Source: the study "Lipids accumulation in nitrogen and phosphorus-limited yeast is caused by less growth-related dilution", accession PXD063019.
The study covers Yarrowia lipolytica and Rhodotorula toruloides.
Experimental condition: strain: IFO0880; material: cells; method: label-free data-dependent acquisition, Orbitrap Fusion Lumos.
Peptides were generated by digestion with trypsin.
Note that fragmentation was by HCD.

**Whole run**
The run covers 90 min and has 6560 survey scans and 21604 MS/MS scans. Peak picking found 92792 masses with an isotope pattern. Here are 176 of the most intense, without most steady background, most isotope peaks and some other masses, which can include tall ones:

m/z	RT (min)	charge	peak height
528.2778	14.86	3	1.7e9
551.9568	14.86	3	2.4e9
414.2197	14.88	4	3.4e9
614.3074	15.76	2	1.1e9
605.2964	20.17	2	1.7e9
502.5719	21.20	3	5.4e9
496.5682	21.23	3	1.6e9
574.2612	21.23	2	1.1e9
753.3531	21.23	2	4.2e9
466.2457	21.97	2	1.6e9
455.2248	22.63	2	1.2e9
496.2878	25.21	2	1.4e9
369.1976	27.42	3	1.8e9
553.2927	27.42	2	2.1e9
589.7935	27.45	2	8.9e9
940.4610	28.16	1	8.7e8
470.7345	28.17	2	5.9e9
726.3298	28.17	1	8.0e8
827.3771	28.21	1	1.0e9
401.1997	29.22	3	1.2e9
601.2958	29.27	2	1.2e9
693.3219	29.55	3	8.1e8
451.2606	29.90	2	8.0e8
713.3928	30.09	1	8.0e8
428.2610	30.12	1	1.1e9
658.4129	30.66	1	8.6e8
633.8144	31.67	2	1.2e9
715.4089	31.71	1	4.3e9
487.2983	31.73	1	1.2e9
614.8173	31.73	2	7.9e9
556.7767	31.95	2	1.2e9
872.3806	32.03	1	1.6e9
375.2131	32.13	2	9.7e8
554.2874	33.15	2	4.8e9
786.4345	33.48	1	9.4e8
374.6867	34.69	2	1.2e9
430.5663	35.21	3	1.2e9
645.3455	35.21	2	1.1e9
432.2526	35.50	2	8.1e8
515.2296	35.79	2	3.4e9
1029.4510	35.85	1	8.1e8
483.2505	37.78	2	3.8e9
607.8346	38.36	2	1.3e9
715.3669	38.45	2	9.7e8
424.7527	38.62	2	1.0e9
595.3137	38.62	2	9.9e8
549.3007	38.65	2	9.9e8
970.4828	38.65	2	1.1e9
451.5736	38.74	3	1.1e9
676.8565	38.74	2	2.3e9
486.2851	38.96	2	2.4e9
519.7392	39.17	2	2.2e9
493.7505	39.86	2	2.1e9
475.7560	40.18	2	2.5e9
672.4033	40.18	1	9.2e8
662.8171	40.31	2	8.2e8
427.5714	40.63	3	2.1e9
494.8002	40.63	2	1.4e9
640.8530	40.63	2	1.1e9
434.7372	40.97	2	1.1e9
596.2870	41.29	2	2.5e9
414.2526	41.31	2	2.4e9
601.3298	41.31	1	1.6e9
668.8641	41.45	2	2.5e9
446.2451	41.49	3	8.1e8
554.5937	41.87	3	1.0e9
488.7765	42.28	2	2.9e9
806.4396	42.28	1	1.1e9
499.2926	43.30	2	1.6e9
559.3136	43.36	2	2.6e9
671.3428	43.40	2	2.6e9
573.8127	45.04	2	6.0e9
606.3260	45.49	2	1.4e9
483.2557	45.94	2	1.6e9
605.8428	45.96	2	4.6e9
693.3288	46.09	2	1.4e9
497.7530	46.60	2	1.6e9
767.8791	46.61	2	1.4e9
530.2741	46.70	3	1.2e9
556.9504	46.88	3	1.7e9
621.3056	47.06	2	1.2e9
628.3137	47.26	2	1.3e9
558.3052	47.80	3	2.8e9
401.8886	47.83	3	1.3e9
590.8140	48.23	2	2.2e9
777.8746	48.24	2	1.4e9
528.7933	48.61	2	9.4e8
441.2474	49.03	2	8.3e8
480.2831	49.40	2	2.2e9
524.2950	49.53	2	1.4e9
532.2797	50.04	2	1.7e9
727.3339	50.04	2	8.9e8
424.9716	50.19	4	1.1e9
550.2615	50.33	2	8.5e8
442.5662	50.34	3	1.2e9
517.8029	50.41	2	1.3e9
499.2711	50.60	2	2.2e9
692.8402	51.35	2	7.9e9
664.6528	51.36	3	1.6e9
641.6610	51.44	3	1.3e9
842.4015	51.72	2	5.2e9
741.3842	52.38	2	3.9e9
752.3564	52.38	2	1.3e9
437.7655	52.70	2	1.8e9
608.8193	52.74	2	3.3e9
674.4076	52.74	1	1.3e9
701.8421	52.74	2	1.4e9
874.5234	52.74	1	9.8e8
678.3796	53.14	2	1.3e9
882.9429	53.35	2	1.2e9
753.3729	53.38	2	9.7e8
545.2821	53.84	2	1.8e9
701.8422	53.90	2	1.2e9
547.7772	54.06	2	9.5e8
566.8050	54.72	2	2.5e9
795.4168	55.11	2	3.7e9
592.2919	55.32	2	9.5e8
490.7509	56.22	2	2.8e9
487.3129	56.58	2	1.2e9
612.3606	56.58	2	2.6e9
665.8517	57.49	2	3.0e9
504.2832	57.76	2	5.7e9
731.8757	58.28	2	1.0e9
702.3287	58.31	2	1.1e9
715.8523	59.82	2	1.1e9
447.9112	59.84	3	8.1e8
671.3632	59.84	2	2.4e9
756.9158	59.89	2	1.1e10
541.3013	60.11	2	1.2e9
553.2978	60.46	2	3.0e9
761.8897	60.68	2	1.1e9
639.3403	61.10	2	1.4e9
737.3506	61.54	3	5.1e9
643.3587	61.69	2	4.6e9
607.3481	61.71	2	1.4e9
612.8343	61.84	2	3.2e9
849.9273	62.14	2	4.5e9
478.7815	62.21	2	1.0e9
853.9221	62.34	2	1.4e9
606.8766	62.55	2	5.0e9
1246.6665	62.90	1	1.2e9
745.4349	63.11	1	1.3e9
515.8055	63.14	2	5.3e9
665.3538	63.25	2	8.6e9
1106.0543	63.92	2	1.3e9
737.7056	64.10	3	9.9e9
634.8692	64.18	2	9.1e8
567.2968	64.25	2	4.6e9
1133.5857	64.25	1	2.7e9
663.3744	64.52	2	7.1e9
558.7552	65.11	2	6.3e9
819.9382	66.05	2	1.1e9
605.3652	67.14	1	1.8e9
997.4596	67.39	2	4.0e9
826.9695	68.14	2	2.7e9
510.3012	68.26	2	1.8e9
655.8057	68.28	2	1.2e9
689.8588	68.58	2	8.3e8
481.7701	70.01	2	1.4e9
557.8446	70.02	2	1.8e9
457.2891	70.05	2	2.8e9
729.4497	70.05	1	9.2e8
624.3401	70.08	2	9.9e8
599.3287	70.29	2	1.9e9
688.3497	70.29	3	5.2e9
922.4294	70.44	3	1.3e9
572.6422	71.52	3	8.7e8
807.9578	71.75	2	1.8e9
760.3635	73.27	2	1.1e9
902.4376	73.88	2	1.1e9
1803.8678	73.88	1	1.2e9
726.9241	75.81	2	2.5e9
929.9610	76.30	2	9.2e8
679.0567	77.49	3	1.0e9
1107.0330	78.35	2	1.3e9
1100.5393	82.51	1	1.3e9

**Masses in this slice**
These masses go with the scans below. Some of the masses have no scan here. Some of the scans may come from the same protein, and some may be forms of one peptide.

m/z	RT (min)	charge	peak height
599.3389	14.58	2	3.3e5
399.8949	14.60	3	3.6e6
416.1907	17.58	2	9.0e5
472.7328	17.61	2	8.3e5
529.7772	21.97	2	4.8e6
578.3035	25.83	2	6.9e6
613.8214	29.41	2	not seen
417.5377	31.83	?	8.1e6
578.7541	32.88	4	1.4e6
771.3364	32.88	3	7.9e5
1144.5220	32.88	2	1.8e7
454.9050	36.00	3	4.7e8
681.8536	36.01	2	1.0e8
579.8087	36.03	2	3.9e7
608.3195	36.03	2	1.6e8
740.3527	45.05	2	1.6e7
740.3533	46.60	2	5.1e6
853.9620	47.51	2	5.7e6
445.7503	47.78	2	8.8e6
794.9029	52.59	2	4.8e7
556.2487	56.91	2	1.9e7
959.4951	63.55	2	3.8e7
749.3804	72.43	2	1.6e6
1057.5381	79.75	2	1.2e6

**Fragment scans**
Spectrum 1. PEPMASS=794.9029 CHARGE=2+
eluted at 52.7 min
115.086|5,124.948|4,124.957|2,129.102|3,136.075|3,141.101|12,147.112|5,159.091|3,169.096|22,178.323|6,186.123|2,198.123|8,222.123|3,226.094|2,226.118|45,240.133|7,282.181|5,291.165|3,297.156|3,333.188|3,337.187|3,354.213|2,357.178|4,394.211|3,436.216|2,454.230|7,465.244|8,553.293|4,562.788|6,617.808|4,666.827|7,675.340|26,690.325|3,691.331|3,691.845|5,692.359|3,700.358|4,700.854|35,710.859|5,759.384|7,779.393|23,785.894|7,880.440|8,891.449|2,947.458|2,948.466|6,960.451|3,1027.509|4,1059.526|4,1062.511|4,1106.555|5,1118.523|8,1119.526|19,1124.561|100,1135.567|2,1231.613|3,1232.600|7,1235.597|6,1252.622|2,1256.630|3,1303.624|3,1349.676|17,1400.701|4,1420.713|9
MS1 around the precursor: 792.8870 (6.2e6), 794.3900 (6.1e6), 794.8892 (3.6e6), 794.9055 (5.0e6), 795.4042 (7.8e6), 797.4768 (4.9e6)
Assignment: APAPQPFTPEVYGSK, probability 99%
Fragment ions: 129.102 y1-H2O, 136.075 Y immonium, 141.101 a2, 147.112 y1, 169.096 b2, 198.123 internal PQ-CO, 222.123 b3-H2O, 226.118 internal PQ, 240.133 b3, 291.165 y3, 297.156 internal APQ, 337.187 b4, 394.211 internal PAPQ, 436.216 y4-H2O, 454.230 y4, 465.244 b5, 553.293 y5, 562.788 y10^2, 617.808 y11-H2O^2, 666.827 y12-NH3^2, 675.340 y12^2, 710.859 y13^2, 759.384 y14^2, 779.393 y7, 785.894 parent-H2O^2, 880.440 y8, 1027.509 y9, 1106.555 y10-H2O, 1124.561 y10, 1135.567 b11, 1235.597 y11-NH3, 1252.622 y11, 1349.676 y12, 1420.713 y13
Another precursor seems to contribute: STPALGNGSLGNDAWK/2 at m/z 794.39, with 357.178 b4, 947.458 y9, 1118.523 y11, 1231.613 y12

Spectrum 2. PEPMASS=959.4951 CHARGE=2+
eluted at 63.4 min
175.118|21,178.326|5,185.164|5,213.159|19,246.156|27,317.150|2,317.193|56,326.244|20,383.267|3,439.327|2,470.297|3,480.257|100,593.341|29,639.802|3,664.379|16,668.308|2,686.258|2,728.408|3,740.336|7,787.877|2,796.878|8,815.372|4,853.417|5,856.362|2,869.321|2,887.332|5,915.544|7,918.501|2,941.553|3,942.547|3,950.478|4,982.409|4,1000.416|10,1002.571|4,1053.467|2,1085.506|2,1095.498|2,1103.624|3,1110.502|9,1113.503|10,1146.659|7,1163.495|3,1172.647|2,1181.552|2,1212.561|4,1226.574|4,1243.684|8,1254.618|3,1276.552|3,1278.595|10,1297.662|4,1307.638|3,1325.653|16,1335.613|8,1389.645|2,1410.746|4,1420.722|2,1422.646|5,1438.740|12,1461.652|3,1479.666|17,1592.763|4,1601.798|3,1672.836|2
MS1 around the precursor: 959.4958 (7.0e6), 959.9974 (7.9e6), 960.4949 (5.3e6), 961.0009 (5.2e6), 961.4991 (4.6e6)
Assignment: LVIIGSGPAGHTC[Trioxidation]AIYAAR, probability 90%
Fragment ions: 175.118 y1, 185.164 a2, 213.159 b2, 246.156 y2, 317.193 y3, 326.244 b3, 383.267 internal VIIG, 439.327 b4, 480.257 y4, 593.341 y5, 639.802 y12^2, 664.379 y6, 668.308 y13^2, 740.336 y15^2, 787.877 y16-H2O^2, 796.878 y16^2, 815.372 y7, 853.417 y17^2, 1002.571 b11, 1053.467 y9, 1103.624 b12, 1110.502 y10, 1254.618 b13, 1278.595 y12, 1297.662 a14, 1307.638 b14-H2O, 1325.653 b14, 1335.613 y13, 1410.746 a15, 1420.722 b15-H2O, 1422.646 y14, 1438.740 b15, 1461.652 y15-H2O, 1479.666 y15, 1592.763 y16, 1601.798 b16, 1672.836 b17

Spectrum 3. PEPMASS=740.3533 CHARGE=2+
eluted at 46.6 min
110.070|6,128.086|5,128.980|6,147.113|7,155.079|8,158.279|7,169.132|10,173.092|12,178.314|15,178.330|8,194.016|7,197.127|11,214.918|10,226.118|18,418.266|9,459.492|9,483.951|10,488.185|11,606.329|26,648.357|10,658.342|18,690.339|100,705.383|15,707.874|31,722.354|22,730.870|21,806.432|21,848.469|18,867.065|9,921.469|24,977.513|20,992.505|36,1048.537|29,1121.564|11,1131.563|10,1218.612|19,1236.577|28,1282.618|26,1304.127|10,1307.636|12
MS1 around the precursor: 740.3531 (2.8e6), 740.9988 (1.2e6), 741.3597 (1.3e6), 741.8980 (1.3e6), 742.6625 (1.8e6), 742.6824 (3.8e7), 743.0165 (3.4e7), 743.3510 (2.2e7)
Assignment: ATADEADTVSMQLK, probability 99%
Fragment ions: 147.113 y1, 155.079 b2-H2O, 173.092 b2, 226.118 b3-H2O, 606.329 y5, 806.432 y7, 921.469 y8, 992.505 y9, 1121.564 y10, 1236.577 y11

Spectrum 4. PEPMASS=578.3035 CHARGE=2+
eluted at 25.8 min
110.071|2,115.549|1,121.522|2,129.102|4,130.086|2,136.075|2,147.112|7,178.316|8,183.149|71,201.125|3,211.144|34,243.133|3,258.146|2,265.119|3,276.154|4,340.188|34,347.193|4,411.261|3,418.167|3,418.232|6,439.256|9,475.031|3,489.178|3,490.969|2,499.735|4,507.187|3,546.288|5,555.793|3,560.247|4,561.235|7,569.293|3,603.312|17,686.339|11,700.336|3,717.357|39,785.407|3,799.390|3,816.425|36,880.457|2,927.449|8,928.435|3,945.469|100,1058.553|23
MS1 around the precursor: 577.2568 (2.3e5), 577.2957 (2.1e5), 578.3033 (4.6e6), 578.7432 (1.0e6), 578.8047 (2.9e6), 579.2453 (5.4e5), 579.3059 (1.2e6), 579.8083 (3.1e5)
Assignment: PIEVNGGAAAEK, probability 99%
Fragment ions: 129.102 y1-H2O, 130.086 y1-NH3, 147.112 y1, 183.149 a2, 211.144 b2, 243.133 internal IE, 258.146 y2-H2O, 276.154 y2, 340.188 b3, 347.193 y3, 411.261 a4, 418.232 y4, 439.256 b4, 546.288 y6, 603.312 y7, 700.336 y8-NH3, 717.357 y8, 799.390 y9-NH3, 816.425 y9, 880.457 b10, 927.449 y10-H2O, 928.435 y10-NH3, 945.469 y10, 1058.553 y11

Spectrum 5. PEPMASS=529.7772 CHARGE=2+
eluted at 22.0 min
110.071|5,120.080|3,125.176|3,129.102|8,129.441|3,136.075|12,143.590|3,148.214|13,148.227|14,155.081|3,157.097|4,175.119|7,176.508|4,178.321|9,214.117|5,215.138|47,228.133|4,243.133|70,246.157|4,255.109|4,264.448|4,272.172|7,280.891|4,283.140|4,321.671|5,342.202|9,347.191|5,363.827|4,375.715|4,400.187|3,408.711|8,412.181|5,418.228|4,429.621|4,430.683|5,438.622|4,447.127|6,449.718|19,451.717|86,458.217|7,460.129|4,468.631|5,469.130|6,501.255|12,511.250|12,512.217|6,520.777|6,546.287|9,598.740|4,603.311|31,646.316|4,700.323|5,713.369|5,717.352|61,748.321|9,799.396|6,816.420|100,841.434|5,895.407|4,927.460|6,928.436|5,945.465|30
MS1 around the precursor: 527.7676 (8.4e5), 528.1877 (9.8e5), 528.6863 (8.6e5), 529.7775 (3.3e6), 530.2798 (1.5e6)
Relative to scan 4, the neutral mass is about 97.05 Da lighter. Recurring here: scan 4's y3, y4, y6, y7, y8, y9 and y10. Moved by the same mass: that scan's b3 to 243.133 (b2 here), b4 to 342.202 (b3 here).
Assignment: IEVNGGAAAEK, probability 99%
Fragment ions: 129.102 y1-H2O, 214.117 internal VN, 215.138 a2, 243.133 b2, 342.202 b3, 347.191 y3, 408.711 y9^2, 418.228 y4, 520.777 parent-H2O^2, 546.287 y6, 603.311 y7, 700.323 y8-NH3, 717.352 y8, 799.396 y9-NH3, 816.420 y9, 895.407 b10-NH3, 927.460 y10-H2O, 928.436 y10-NH3, 945.465 y10

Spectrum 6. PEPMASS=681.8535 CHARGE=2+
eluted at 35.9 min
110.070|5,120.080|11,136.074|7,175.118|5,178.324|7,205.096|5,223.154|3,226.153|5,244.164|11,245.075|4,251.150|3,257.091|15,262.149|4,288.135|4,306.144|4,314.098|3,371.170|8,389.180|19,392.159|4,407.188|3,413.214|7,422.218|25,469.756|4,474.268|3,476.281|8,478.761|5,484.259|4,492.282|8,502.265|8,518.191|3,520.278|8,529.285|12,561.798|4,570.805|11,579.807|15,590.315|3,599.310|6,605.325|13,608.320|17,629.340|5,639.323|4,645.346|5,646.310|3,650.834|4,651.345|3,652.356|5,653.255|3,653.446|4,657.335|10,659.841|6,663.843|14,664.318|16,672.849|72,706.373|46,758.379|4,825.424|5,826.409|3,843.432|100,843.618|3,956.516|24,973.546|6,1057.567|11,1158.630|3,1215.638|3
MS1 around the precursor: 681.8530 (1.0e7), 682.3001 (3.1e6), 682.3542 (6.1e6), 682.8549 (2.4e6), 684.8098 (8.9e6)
Assignment: FGTTIHTETISR, probability 99%
Fragment ions: 110.070 H immonium, 120.080 F immonium, 175.118 y1, 205.096 b2, 223.154 internal IH-CO, 251.150 internal IH, 262.149 y2, 288.135 b3-H2O, 306.144 b3, 389.180 b4-H2O, 407.188 b4, 413.214 y7-H2O^2, 422.218 y7^2, 469.756 y8-H2O^2, 476.281 y4, 478.761 y8^2, 492.282 a5, 502.265 b5-H2O, 520.278 b5, 529.285 y9^2, 570.805 y10-H2O^2, 579.807 y10^2, 599.310 y11-H2O^2, 605.325 y5, 608.320 y11^2, 629.340 a6, 639.323 b6-H2O, 657.335 b6, 672.849 parent-H2O^2, 706.373 y6, 758.379 b7, 825.424 y7-H2O, 826.409 y7-NH3, 843.432 y7, 956.516 y8, 1057.567 y9, 1215.638 y11

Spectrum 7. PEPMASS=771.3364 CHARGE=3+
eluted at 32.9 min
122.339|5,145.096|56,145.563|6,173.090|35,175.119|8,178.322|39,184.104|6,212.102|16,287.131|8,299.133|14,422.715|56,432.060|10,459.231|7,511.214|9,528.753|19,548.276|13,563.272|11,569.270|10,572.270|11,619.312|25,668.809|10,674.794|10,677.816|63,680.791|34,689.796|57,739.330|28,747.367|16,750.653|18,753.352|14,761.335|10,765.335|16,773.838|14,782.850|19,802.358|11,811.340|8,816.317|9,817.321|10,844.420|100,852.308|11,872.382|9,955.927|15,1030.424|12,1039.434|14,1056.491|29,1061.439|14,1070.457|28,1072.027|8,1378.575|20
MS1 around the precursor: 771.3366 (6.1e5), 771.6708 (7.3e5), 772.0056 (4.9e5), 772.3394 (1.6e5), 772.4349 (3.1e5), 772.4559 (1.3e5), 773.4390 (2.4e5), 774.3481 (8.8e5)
Assignment: no reliable match

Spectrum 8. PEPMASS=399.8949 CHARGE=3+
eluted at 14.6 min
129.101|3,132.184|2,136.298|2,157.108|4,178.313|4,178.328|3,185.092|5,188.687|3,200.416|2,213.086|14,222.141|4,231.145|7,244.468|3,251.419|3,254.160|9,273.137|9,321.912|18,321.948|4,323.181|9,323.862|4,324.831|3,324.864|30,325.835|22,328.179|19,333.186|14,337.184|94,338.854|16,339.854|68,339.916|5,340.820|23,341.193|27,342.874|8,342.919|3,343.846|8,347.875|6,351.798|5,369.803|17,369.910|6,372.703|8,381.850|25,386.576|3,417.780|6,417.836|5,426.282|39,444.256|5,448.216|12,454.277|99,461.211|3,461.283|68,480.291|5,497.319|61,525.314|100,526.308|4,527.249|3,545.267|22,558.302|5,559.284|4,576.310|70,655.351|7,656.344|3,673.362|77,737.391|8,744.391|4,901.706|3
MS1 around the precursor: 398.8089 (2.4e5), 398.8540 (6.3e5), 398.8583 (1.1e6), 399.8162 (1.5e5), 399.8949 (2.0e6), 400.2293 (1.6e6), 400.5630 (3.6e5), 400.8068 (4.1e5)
Assignment: RPSLAPDGTRK, probability 99%
Fragment ions: 129.101 y1-H2O, 185.092 internal PS, 213.086 internal PD, 222.141 y4-H2O^2, 231.145 y4^2, 254.160 b2, 323.181 b3-H2O, 328.179 y6-H2O^2, 337.184 y6^2, 341.193 b3, 372.703 y7^2, 426.282 a4, 444.256 y4-NH3, 454.277 b4, 461.283 y4, 497.319 a5, 525.314 b5, 558.302 y5-H2O, 559.284 y5-NH3, 576.310 y5, 655.351 y6-H2O, 673.362 y6, 737.391 b7, 744.391 y7

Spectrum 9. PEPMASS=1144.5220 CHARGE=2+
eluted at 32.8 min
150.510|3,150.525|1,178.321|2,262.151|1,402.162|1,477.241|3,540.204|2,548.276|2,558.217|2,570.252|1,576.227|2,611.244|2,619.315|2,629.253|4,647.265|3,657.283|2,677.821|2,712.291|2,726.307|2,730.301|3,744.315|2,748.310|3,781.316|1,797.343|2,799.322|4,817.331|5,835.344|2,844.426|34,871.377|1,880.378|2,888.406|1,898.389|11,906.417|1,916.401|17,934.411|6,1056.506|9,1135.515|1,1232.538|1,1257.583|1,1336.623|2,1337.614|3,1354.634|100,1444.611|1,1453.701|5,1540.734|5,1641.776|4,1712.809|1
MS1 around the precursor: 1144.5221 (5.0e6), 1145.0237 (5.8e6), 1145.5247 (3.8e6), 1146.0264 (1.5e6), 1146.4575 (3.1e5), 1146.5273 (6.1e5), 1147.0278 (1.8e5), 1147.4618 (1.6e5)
Assignment: TAGGDSSATSVPNSPDPGAAASQSR, probability 99%
Fragment ions: 262.151 y2, 402.162 b5, 477.241 y4, 548.276 y5, 558.217 b7-H2O, 576.227 b7, 619.315 y6, 629.253 b8-H2O, 647.265 b8, 677.821 y14^2, 730.301 b9-H2O, 748.310 b9, 817.331 b10-H2O, 835.344 b10, 844.426 y9, 906.417 a11, 916.401 b11-H2O, 934.411 b11, 1056.506 y11, 1135.515 parent-H2O^2, 1232.538 b14, 1257.583 y13, 1336.623 y14-H2O, 1337.614 y14-NH3, 1354.634 y14, 1444.611 b16, 1453.701 y15, 1540.734 y16, 1641.776 y17, 1712.809 y18

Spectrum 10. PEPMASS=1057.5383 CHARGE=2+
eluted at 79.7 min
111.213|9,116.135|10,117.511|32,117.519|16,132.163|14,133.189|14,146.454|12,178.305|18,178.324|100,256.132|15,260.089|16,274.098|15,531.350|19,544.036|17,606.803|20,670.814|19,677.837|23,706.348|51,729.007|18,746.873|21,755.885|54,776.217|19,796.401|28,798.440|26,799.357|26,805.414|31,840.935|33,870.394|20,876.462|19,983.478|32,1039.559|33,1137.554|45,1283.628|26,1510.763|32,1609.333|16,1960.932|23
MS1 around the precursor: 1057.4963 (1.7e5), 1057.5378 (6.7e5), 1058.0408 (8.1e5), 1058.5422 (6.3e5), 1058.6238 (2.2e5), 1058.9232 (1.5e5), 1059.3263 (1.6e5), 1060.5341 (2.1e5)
Assignment: STTHTAAEALTAGAAGVVAAATTA, probability 90%
Fragment ions: 606.803 b13^2, 677.837 b15^2, 706.348 b16^2, 746.873 b17-H2O^2, 755.885 b17^2, 796.401 b18-H2O^2, 799.357 b8, 805.414 b18^2, 840.935 b19^2, 870.394 b9, 876.462 b20^2, 983.478 b10, 1137.554 b12-H2O, 1283.628 b14, 1510.763 b17

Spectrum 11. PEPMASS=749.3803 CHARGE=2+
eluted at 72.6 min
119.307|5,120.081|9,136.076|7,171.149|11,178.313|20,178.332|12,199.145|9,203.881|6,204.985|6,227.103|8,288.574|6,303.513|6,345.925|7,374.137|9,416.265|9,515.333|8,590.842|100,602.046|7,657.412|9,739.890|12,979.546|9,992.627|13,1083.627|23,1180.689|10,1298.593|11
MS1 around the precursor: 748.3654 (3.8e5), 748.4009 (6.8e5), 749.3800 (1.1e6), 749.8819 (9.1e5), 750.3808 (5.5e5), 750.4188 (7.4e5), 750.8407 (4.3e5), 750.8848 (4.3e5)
Assignment: DDSPPESLAAVLQR, probability 90%
Fragment ions: 227.103 internal PE, 416.265 y3, 515.333 y4, 590.842 y11^2, 657.412 y6, 1083.627 y10, 1180.689 y11

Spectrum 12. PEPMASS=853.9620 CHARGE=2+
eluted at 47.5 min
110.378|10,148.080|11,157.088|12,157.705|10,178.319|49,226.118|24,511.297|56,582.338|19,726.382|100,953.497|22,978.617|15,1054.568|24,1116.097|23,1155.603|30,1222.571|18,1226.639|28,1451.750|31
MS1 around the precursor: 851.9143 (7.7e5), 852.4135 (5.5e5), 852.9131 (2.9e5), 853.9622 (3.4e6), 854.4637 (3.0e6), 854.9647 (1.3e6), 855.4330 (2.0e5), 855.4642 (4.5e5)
Assignment: AALPQATTNSGLAPPAAR, probability 90%
Fragment ions: 226.118 internal PQ, 511.297 y5, 582.338 y6, 726.382 y15^2, 953.497 y10, 1054.568 y11, 1155.603 y12, 1226.639 y13, 1451.750 y15

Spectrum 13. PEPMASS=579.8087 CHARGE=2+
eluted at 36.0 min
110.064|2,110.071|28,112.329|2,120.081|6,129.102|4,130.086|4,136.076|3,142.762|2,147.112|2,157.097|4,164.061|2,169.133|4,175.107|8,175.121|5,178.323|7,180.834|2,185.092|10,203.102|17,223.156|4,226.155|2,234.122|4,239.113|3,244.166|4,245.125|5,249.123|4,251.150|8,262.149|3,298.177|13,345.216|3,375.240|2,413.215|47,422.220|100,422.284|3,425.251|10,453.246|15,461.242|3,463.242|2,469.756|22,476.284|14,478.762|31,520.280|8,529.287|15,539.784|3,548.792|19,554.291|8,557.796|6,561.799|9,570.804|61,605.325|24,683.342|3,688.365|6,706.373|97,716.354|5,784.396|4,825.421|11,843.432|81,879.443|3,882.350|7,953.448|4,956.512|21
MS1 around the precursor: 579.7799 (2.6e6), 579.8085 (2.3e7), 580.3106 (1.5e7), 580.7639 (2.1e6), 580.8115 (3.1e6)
Compared with scan 6, the neutral mass is about 204.09 Da lighter. The two peak together, so the shorter may have broken off the longer in the ion source. Shared peaks include that scan's y4, y5, y6, y7, y7^2, y8, y8^2 and y9^2. Shifted by that mass: that scan's b4 to 203.102 (b2 here), b6 to 453.246 (b4 here), b7 to 554.291 (b5 here).
Assignment: TTIHTETISR, probability 99%
Fragment ions: 110.071 H immonium, 175.107 a2, 175.121 y1, 185.092 b2-H2O, 203.102 b2, 223.156 internal IH-CO, 239.113 internal HT, 245.125 y2-NH3, 251.150 internal IH, 262.149 y2, 298.177 b3-H2O, 375.240 y3, 413.215 y7-H2O^2, 422.220 y7^2, 425.251 a4, 453.246 b4, 469.756 y8-H2O^2, 476.284 y4, 478.762 y8^2, 520.280 y9-H2O^2, 529.287 y9^2, 554.291 b5, 570.804 parent-H2O^2, 605.325 y5, 683.342 b6, 688.365 y6-H2O, 706.373 y6, 825.421 y7-H2O, 843.432 y7, 956.512 y8

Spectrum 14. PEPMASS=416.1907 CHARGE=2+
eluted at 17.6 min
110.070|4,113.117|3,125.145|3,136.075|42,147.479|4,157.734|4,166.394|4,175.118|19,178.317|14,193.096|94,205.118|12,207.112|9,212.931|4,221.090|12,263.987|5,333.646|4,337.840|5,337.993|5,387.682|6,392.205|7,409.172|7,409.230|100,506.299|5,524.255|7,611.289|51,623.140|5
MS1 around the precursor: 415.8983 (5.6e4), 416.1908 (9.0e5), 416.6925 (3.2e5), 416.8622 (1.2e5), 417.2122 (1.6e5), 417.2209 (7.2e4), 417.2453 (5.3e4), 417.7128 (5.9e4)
Assignment: GYSDPHR, probability 99%
Fragment ions: 110.070 H immonium, 136.075 Y immonium, 175.118 y1, 193.096 a2, 221.090 b2, 387.682 y6^2, 392.205 y3-NH3, 409.230 y3, 524.255 y4, 611.289 y5

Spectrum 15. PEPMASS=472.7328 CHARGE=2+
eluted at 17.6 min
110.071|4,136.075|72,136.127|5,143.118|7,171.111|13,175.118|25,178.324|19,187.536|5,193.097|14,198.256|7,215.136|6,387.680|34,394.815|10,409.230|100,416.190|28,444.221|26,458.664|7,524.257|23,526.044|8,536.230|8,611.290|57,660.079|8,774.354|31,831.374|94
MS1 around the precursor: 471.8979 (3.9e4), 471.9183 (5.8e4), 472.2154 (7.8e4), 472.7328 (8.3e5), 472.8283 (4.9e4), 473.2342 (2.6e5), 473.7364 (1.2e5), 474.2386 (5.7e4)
Relative to scan 14, the neutral mass is about 113.08 Da heavier. The two peak together, so the shorter may have broken off the longer in the ion source. Shared peaks include scan 14's y1, y3, y4, y5 and y6^2.
Assignment: LGYSDPHR, probability 99%
Fragment ions: 110.071 H immonium, 136.075 Y immonium, 143.118 a2, 171.111 b2, 175.118 y1, 387.680 y6^2, 409.230 y3, 416.190 y7^2, 524.257 y4, 536.230 b5, 611.290 y5, 774.354 y6, 831.374 y7

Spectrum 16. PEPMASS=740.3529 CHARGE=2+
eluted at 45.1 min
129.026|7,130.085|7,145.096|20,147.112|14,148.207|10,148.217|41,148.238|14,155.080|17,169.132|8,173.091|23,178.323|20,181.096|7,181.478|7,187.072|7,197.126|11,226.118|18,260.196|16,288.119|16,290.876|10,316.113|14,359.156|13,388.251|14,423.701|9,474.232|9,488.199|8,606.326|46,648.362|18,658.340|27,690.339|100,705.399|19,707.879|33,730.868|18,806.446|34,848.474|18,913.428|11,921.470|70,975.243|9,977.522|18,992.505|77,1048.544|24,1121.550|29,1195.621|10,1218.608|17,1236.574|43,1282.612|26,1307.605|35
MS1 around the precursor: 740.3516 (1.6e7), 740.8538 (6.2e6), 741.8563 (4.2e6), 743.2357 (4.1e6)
The same precursor as scan 3, but 2 min earlier. Recurring here: scan 3's b2, y1, y5, y7, y8, y9, y10 and y11.
Assignment: ATADEADTVSMQLK, probability 99%
Fragment ions: 130.085 y1-NH3, 145.096 a2, 147.112 y1, 155.080 b2-H2O, 173.091 b2, 187.072 internal AD, 226.118 b3-H2O, 260.196 y2, 288.119 internal TAD, 316.113 internal ADE, 359.156 b4, 388.251 y3, 488.199 b5, 606.326 y5, 705.399 y6, 806.446 y7, 921.470 y8, 992.505 y9, 1121.550 y10, 1236.574 y11, 1307.605 y12

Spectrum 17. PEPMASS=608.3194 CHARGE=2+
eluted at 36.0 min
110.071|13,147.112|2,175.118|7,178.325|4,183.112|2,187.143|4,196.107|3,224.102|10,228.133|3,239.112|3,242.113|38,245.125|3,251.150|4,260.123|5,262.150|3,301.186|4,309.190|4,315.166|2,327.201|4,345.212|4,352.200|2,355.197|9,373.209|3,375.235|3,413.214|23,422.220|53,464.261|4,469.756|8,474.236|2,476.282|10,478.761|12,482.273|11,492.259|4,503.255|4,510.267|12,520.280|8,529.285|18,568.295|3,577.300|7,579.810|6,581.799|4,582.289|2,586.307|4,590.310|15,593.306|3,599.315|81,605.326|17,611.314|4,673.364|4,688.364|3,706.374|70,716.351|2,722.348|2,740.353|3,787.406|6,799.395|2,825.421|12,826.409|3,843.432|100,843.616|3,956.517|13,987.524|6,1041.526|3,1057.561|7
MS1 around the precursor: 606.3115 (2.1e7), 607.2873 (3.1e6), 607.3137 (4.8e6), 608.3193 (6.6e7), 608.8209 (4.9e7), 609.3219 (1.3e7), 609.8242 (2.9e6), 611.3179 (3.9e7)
Against scan 13, the neutral mass is about 57.02 Da heavier. The two peak together, so the shorter may have broken off the longer in the ion source. Recurring here: scan 13's y4, y5, y6, y7, y7^2, y8, y8^2 and y9^2. Shifted by that mass: that scan's b2 to 260.123 (b3 here), b4 to 510.267 (b5 here), b5 to 611.314 (b6 here), b6 to 740.353 (b7 here).
Assignment: GTTIHTETISR, probability 99%
Fragment ions: 110.071 H immonium, 175.118 y1, 239.112 internal HT, 242.113 b3-H2O, 245.125 y2-NH3, 251.150 internal IH, 260.123 b3, 262.150 y2, 345.212 a4, 352.200 internal TIH, 355.197 b4-H2O, 373.209 b4, 375.235 y3, 413.214 y7-H2O^2, 422.220 y7^2, 469.756 y8-H2O^2, 476.282 y4, 478.761 y8^2, 482.273 a5, 492.259 b5-H2O, 510.267 b5, 520.280 y9-H2O^2, 529.285 y9^2, 579.810 y10^2, 593.306 b6-H2O, 599.315 parent-H2O^2, 605.326 y5, 611.314 b6, 688.364 y6-H2O, 706.374 y6, 722.348 b7-H2O, 740.353 b7, 825.421 y7-H2O, 826.409 y7-NH3, 843.432 y7, 956.517 y8, 1041.526 b10, 1057.561 y9

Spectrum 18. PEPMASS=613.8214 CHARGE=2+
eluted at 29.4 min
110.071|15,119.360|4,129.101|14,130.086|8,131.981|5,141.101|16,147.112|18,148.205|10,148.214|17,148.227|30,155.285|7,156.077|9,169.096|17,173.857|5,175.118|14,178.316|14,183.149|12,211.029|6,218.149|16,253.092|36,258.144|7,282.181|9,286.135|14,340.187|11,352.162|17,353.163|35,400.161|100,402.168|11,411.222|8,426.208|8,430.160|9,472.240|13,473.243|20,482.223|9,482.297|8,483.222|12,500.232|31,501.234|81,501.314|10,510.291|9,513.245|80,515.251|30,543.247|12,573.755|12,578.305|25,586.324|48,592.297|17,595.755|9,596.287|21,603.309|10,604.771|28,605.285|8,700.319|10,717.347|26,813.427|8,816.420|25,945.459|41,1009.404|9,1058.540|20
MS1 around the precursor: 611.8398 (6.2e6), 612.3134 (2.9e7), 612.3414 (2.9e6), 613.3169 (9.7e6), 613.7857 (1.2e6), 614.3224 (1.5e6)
Compared with scan 4, the neutral mass is about 71.04 Da heavier. Recurring here: scan 4's y1, y7, y8, y9, y10 and y11. Shifted by that mass: scan 4's b2 to 282.181 (b3 here), b3 to 411.222 (b4 here), b4 to 510.291 (b5 here).
Assignment: APIEVNGGAAAEK, probability 99%
Fragment ions: 129.101 y1-H2O, 130.086 y1-NH3, 141.101 a2, 147.112 y1, 169.096 b2, 258.144 y2-H2O, 282.181 b3, 340.187 internal PIE, 411.222 b4, 472.240 y5-NH3, 473.243 y10^2, 482.297 a5, 510.291 b5, 578.305 y12^2, 603.309 y7, 700.319 y8-NH3, 717.347 y8, 816.420 y9, 945.459 y10, 1058.540 y11

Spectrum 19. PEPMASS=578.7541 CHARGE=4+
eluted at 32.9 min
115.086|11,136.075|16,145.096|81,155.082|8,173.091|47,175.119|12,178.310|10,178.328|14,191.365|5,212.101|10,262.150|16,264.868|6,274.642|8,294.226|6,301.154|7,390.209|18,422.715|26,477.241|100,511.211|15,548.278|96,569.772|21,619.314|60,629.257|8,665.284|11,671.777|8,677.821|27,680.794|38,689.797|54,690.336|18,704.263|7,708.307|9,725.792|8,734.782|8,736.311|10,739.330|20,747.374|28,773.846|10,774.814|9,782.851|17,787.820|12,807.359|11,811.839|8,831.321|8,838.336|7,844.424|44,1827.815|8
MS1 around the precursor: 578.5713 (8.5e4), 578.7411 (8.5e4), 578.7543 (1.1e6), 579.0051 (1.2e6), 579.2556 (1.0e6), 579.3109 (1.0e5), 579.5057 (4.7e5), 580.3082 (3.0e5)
Compared with scan 9, this peptide measures about 23.96 Da heavier. The peaks in common include scan 9's y2, y4, y5, y6 and y9. Shifted by that mass, divided by the ion's charge: scan 9's y14^2 to 689.797.
Assignment: TAGGDSSATSVPNSPDPGAAASQSR + an aluminium ion in place of three protons (+23.958 Da) (site open), probability 90%
Fragment ions: 145.096 a2, 155.082 b2-H2O, 173.091 b2, 175.119 y1, 212.101 b3-H2O, 262.150 y2, 274.642 y5^2, 301.154 y6-H2O^2, 390.209 y3, 422.715 y9^2, 477.241 y4, 548.278 y5, 619.314 y6, 629.257 b8-H2O, 680.794 y14-H2O^2, 689.797 y14^2, 739.330 y15^2, 747.374 y8, 773.846 y16-H2O^2, 782.851 y16^2, 844.424 y9

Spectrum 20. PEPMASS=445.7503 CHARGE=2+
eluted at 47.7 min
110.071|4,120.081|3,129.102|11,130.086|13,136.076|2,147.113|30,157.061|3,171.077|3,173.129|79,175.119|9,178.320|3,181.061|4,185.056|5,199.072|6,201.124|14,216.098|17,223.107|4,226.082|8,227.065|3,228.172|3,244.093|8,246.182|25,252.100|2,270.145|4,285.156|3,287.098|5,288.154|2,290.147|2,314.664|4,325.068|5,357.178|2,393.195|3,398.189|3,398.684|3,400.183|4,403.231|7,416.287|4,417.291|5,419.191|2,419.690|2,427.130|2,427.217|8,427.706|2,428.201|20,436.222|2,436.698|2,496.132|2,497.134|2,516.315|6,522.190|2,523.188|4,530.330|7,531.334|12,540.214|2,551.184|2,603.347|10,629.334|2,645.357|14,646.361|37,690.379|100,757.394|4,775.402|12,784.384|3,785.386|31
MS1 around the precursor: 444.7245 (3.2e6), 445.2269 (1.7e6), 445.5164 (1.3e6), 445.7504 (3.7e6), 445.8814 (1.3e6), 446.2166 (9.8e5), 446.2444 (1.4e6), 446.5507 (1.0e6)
Assignment: SISSLIDR, probability 95%
Fragment ions: 173.129 a2, 175.119 y1, 201.124 b2, 270.145 b3-H2O, 288.154 b3, 290.147 y2, 357.178 b4-H2O, 403.231 y3, 516.315 y4, 603.347 y5, 690.379 y6

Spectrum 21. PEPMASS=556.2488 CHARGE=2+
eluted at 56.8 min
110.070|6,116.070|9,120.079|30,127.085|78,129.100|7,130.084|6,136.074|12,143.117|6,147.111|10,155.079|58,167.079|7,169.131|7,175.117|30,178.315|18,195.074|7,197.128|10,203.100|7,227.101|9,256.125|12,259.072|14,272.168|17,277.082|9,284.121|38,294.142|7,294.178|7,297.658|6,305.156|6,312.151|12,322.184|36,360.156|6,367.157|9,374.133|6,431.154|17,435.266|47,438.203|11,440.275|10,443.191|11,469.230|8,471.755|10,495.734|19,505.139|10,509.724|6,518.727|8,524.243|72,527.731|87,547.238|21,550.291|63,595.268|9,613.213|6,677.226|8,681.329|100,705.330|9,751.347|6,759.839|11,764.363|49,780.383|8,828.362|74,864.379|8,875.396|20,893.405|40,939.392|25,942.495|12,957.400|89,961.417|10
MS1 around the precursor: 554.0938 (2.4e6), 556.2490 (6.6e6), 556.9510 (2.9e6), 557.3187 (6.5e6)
Assignment: GPEM[Oxidation]MDLFR, probability 99%
Fragment ions: 120.079 F immonium, 127.085 a2, 155.079 b2, 175.117 y1, 227.101 internal PE, 256.125 a3, 259.072 internal EM[Oxidation]-H2O, 277.082 internal EM[Oxidation], 284.121 b3, 305.156 y2-NH3, 322.184 y2, 360.156 internal MDL, 367.157 b4-CH4SO, 374.133 internal PEM[Oxidation], 431.154 b4, 435.266 y3, 495.734 y8-CH4SO^2, 518.727 y8-H2O^2, 524.243 parent-CH4SO^2, 527.731 y8^2, 547.238 parent-H2O^2, 550.291 y4, 681.329 y5, 764.363 y6-CH4SO, 828.362 y6, 893.405 y7-CH4SO, 939.392 y7-H2O, 957.400 y7

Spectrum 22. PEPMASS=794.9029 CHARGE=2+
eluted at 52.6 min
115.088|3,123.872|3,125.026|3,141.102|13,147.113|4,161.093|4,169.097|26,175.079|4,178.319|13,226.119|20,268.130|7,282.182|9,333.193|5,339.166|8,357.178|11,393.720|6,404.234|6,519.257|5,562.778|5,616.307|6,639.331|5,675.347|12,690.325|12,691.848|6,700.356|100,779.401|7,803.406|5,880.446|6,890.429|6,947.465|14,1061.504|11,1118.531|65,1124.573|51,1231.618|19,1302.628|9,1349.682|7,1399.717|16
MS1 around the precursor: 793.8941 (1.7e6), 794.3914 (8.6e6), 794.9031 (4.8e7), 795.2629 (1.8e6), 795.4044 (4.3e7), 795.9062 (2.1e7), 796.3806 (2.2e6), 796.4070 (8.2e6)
The same precursor as scan 1 and at about the same time. Shared peaks include scan 1's b2, y1, y7, y8, y10, y10^2, y12 and y12^2.
Assignment: APAPQPFTPEVYGSK, probability 90%
Fragment ions: 141.102 a2, 147.113 y1, 169.097 b2, 562.778 y10^2, 675.347 y12^2, 779.401 y7, 880.446 y8, 890.429 b9-NH3, 1118.531 b11-NH3, 1124.573 y10, 1349.682 y12
Another precursor seems to contribute: STPALGNGSLGNDAWK/2 at m/z 794.39, with 333.193 y2, 357.178 b4, 404.234 y3, 519.257 y4, 690.325 y6, 803.406 y7, 947.465 y9, 1061.504 y10, 1231.618 y12

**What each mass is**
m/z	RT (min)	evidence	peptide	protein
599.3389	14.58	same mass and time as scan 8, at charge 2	RPSLAPDGTRK	Putative phospholipid binding protein (A0A0K3CNE2)
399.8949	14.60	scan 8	RPSLAPDGTRK	Putative phospholipid binding protein (A0A0K3CNE2)
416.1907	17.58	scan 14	GYSDPHR	FGENESH: predicted gene_16.99 protein (A0A0K3CR82)
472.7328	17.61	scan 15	LGYSDPHR	FGENESH: predicted gene_16.99 protein (A0A0K3CR82)
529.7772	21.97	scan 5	IEVNGGAAAEK	Thioredoxin reductase (A0A2T0A2V4)
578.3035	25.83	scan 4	PIEVNGGAAAEK	Thioredoxin reductase (A0A2T0A2V4)
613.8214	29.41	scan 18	APIEVNGGAAAEK	Thioredoxin reductase (A0A2T0A2V4)
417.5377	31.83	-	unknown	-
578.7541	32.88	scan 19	TAGGDSSATSVPNSPDPGAAASQSR and an aluminium ion in place of three protons (+23.958 Da), position not fixed by the fragments	Putative phospholipid binding protein (A0A0K3CNE2)
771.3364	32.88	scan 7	unknown	-
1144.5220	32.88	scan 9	TAGGDSSATSVPNSPDPGAAASQSR	Putative phospholipid binding protein (A0A0K3CNE2)
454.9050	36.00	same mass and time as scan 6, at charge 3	FGTTIHTETISR	Thioredoxin reductase (A0A2T0A2V4)
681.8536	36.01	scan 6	FGTTIHTETISR	Thioredoxin reductase (A0A2T0A2V4)
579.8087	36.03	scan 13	TTIHTETISR	Thioredoxin reductase (A0A2T0A2V4)
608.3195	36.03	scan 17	GTTIHTETISR	Thioredoxin reductase (A0A2T0A2V4)
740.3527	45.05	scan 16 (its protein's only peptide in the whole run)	ATADEADTVSMQLK	Protein phosphatase (A0A2T0A7V8) (rests on one peptide)
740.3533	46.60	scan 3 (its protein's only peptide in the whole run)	ATADEADTVSMQLK	Protein phosphatase (A0A2T0A7V8) (rests on one peptide)
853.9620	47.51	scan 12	AALPQATTNSGLAPPAAR	FGENESH: predicted gene_16.99 protein (A0A0K3CR82)
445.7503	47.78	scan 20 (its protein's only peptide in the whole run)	SISSLIDR	BY PROTMAP: gi|472585198|gb|EMS22764.1| cullin 4 [Rhodosporidium toruloides NP11] gi|647400035|emb|CDR45133.1| RHTO0S10e05358g1_1 [Rhodosporidium toruloides] (A0A0K3CFW2) (rests on one peptide)
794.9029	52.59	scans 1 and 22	APAPQPFTPEVYGSK	FGENESH: predicted gene_16.99 protein (A0A0K3CR82)
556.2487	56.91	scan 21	GPEM[Oxidation]MDLFR	Thioredoxin reductase (A0A2T0A2V4)
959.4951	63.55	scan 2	LVIIGSGPAGHTC[Trioxidation]AIYAAR	Thioredoxin reductase (A0A2T0A2V4)
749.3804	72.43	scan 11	DDSPPESLAAVLQR	FGENESH: predicted gene_16.99 protein (A0A0K3CR82)
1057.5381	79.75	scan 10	STTHTAAEALTAGAAGVVAAATTA	Putative phospholipid binding protein (A0A0K3CNE2)

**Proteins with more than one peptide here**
- Scans 1, 11, 12, 14, 15 and 22: 5 peptides of FGENESH: predicted gene_16.99 protein (FGENESH: predicted gene_16.99, A0A0K3CR82). These scans cover residues 77-91, 100-107, 597-610 and 635-652 of its 810 residues.
- Scans 2, 4, 5, 6, 13, 17, 18 and 21: 8 peptides of Thioredoxin reductase (AAT19DRAFT_9688, A0A2T0A2V4). These scans cover residues 72-84, 91-109, 149-157 and 163-174 of its 407 residues.
- Scans 8, 9, 10 and 19: 3 peptides of Putative phospholipid binding protein (FGENESH: predicted gene_8.412, A0A0K3CNE2). These scans cover residues 413-436, 837-861 and 1167-1177 of its 1354 residues.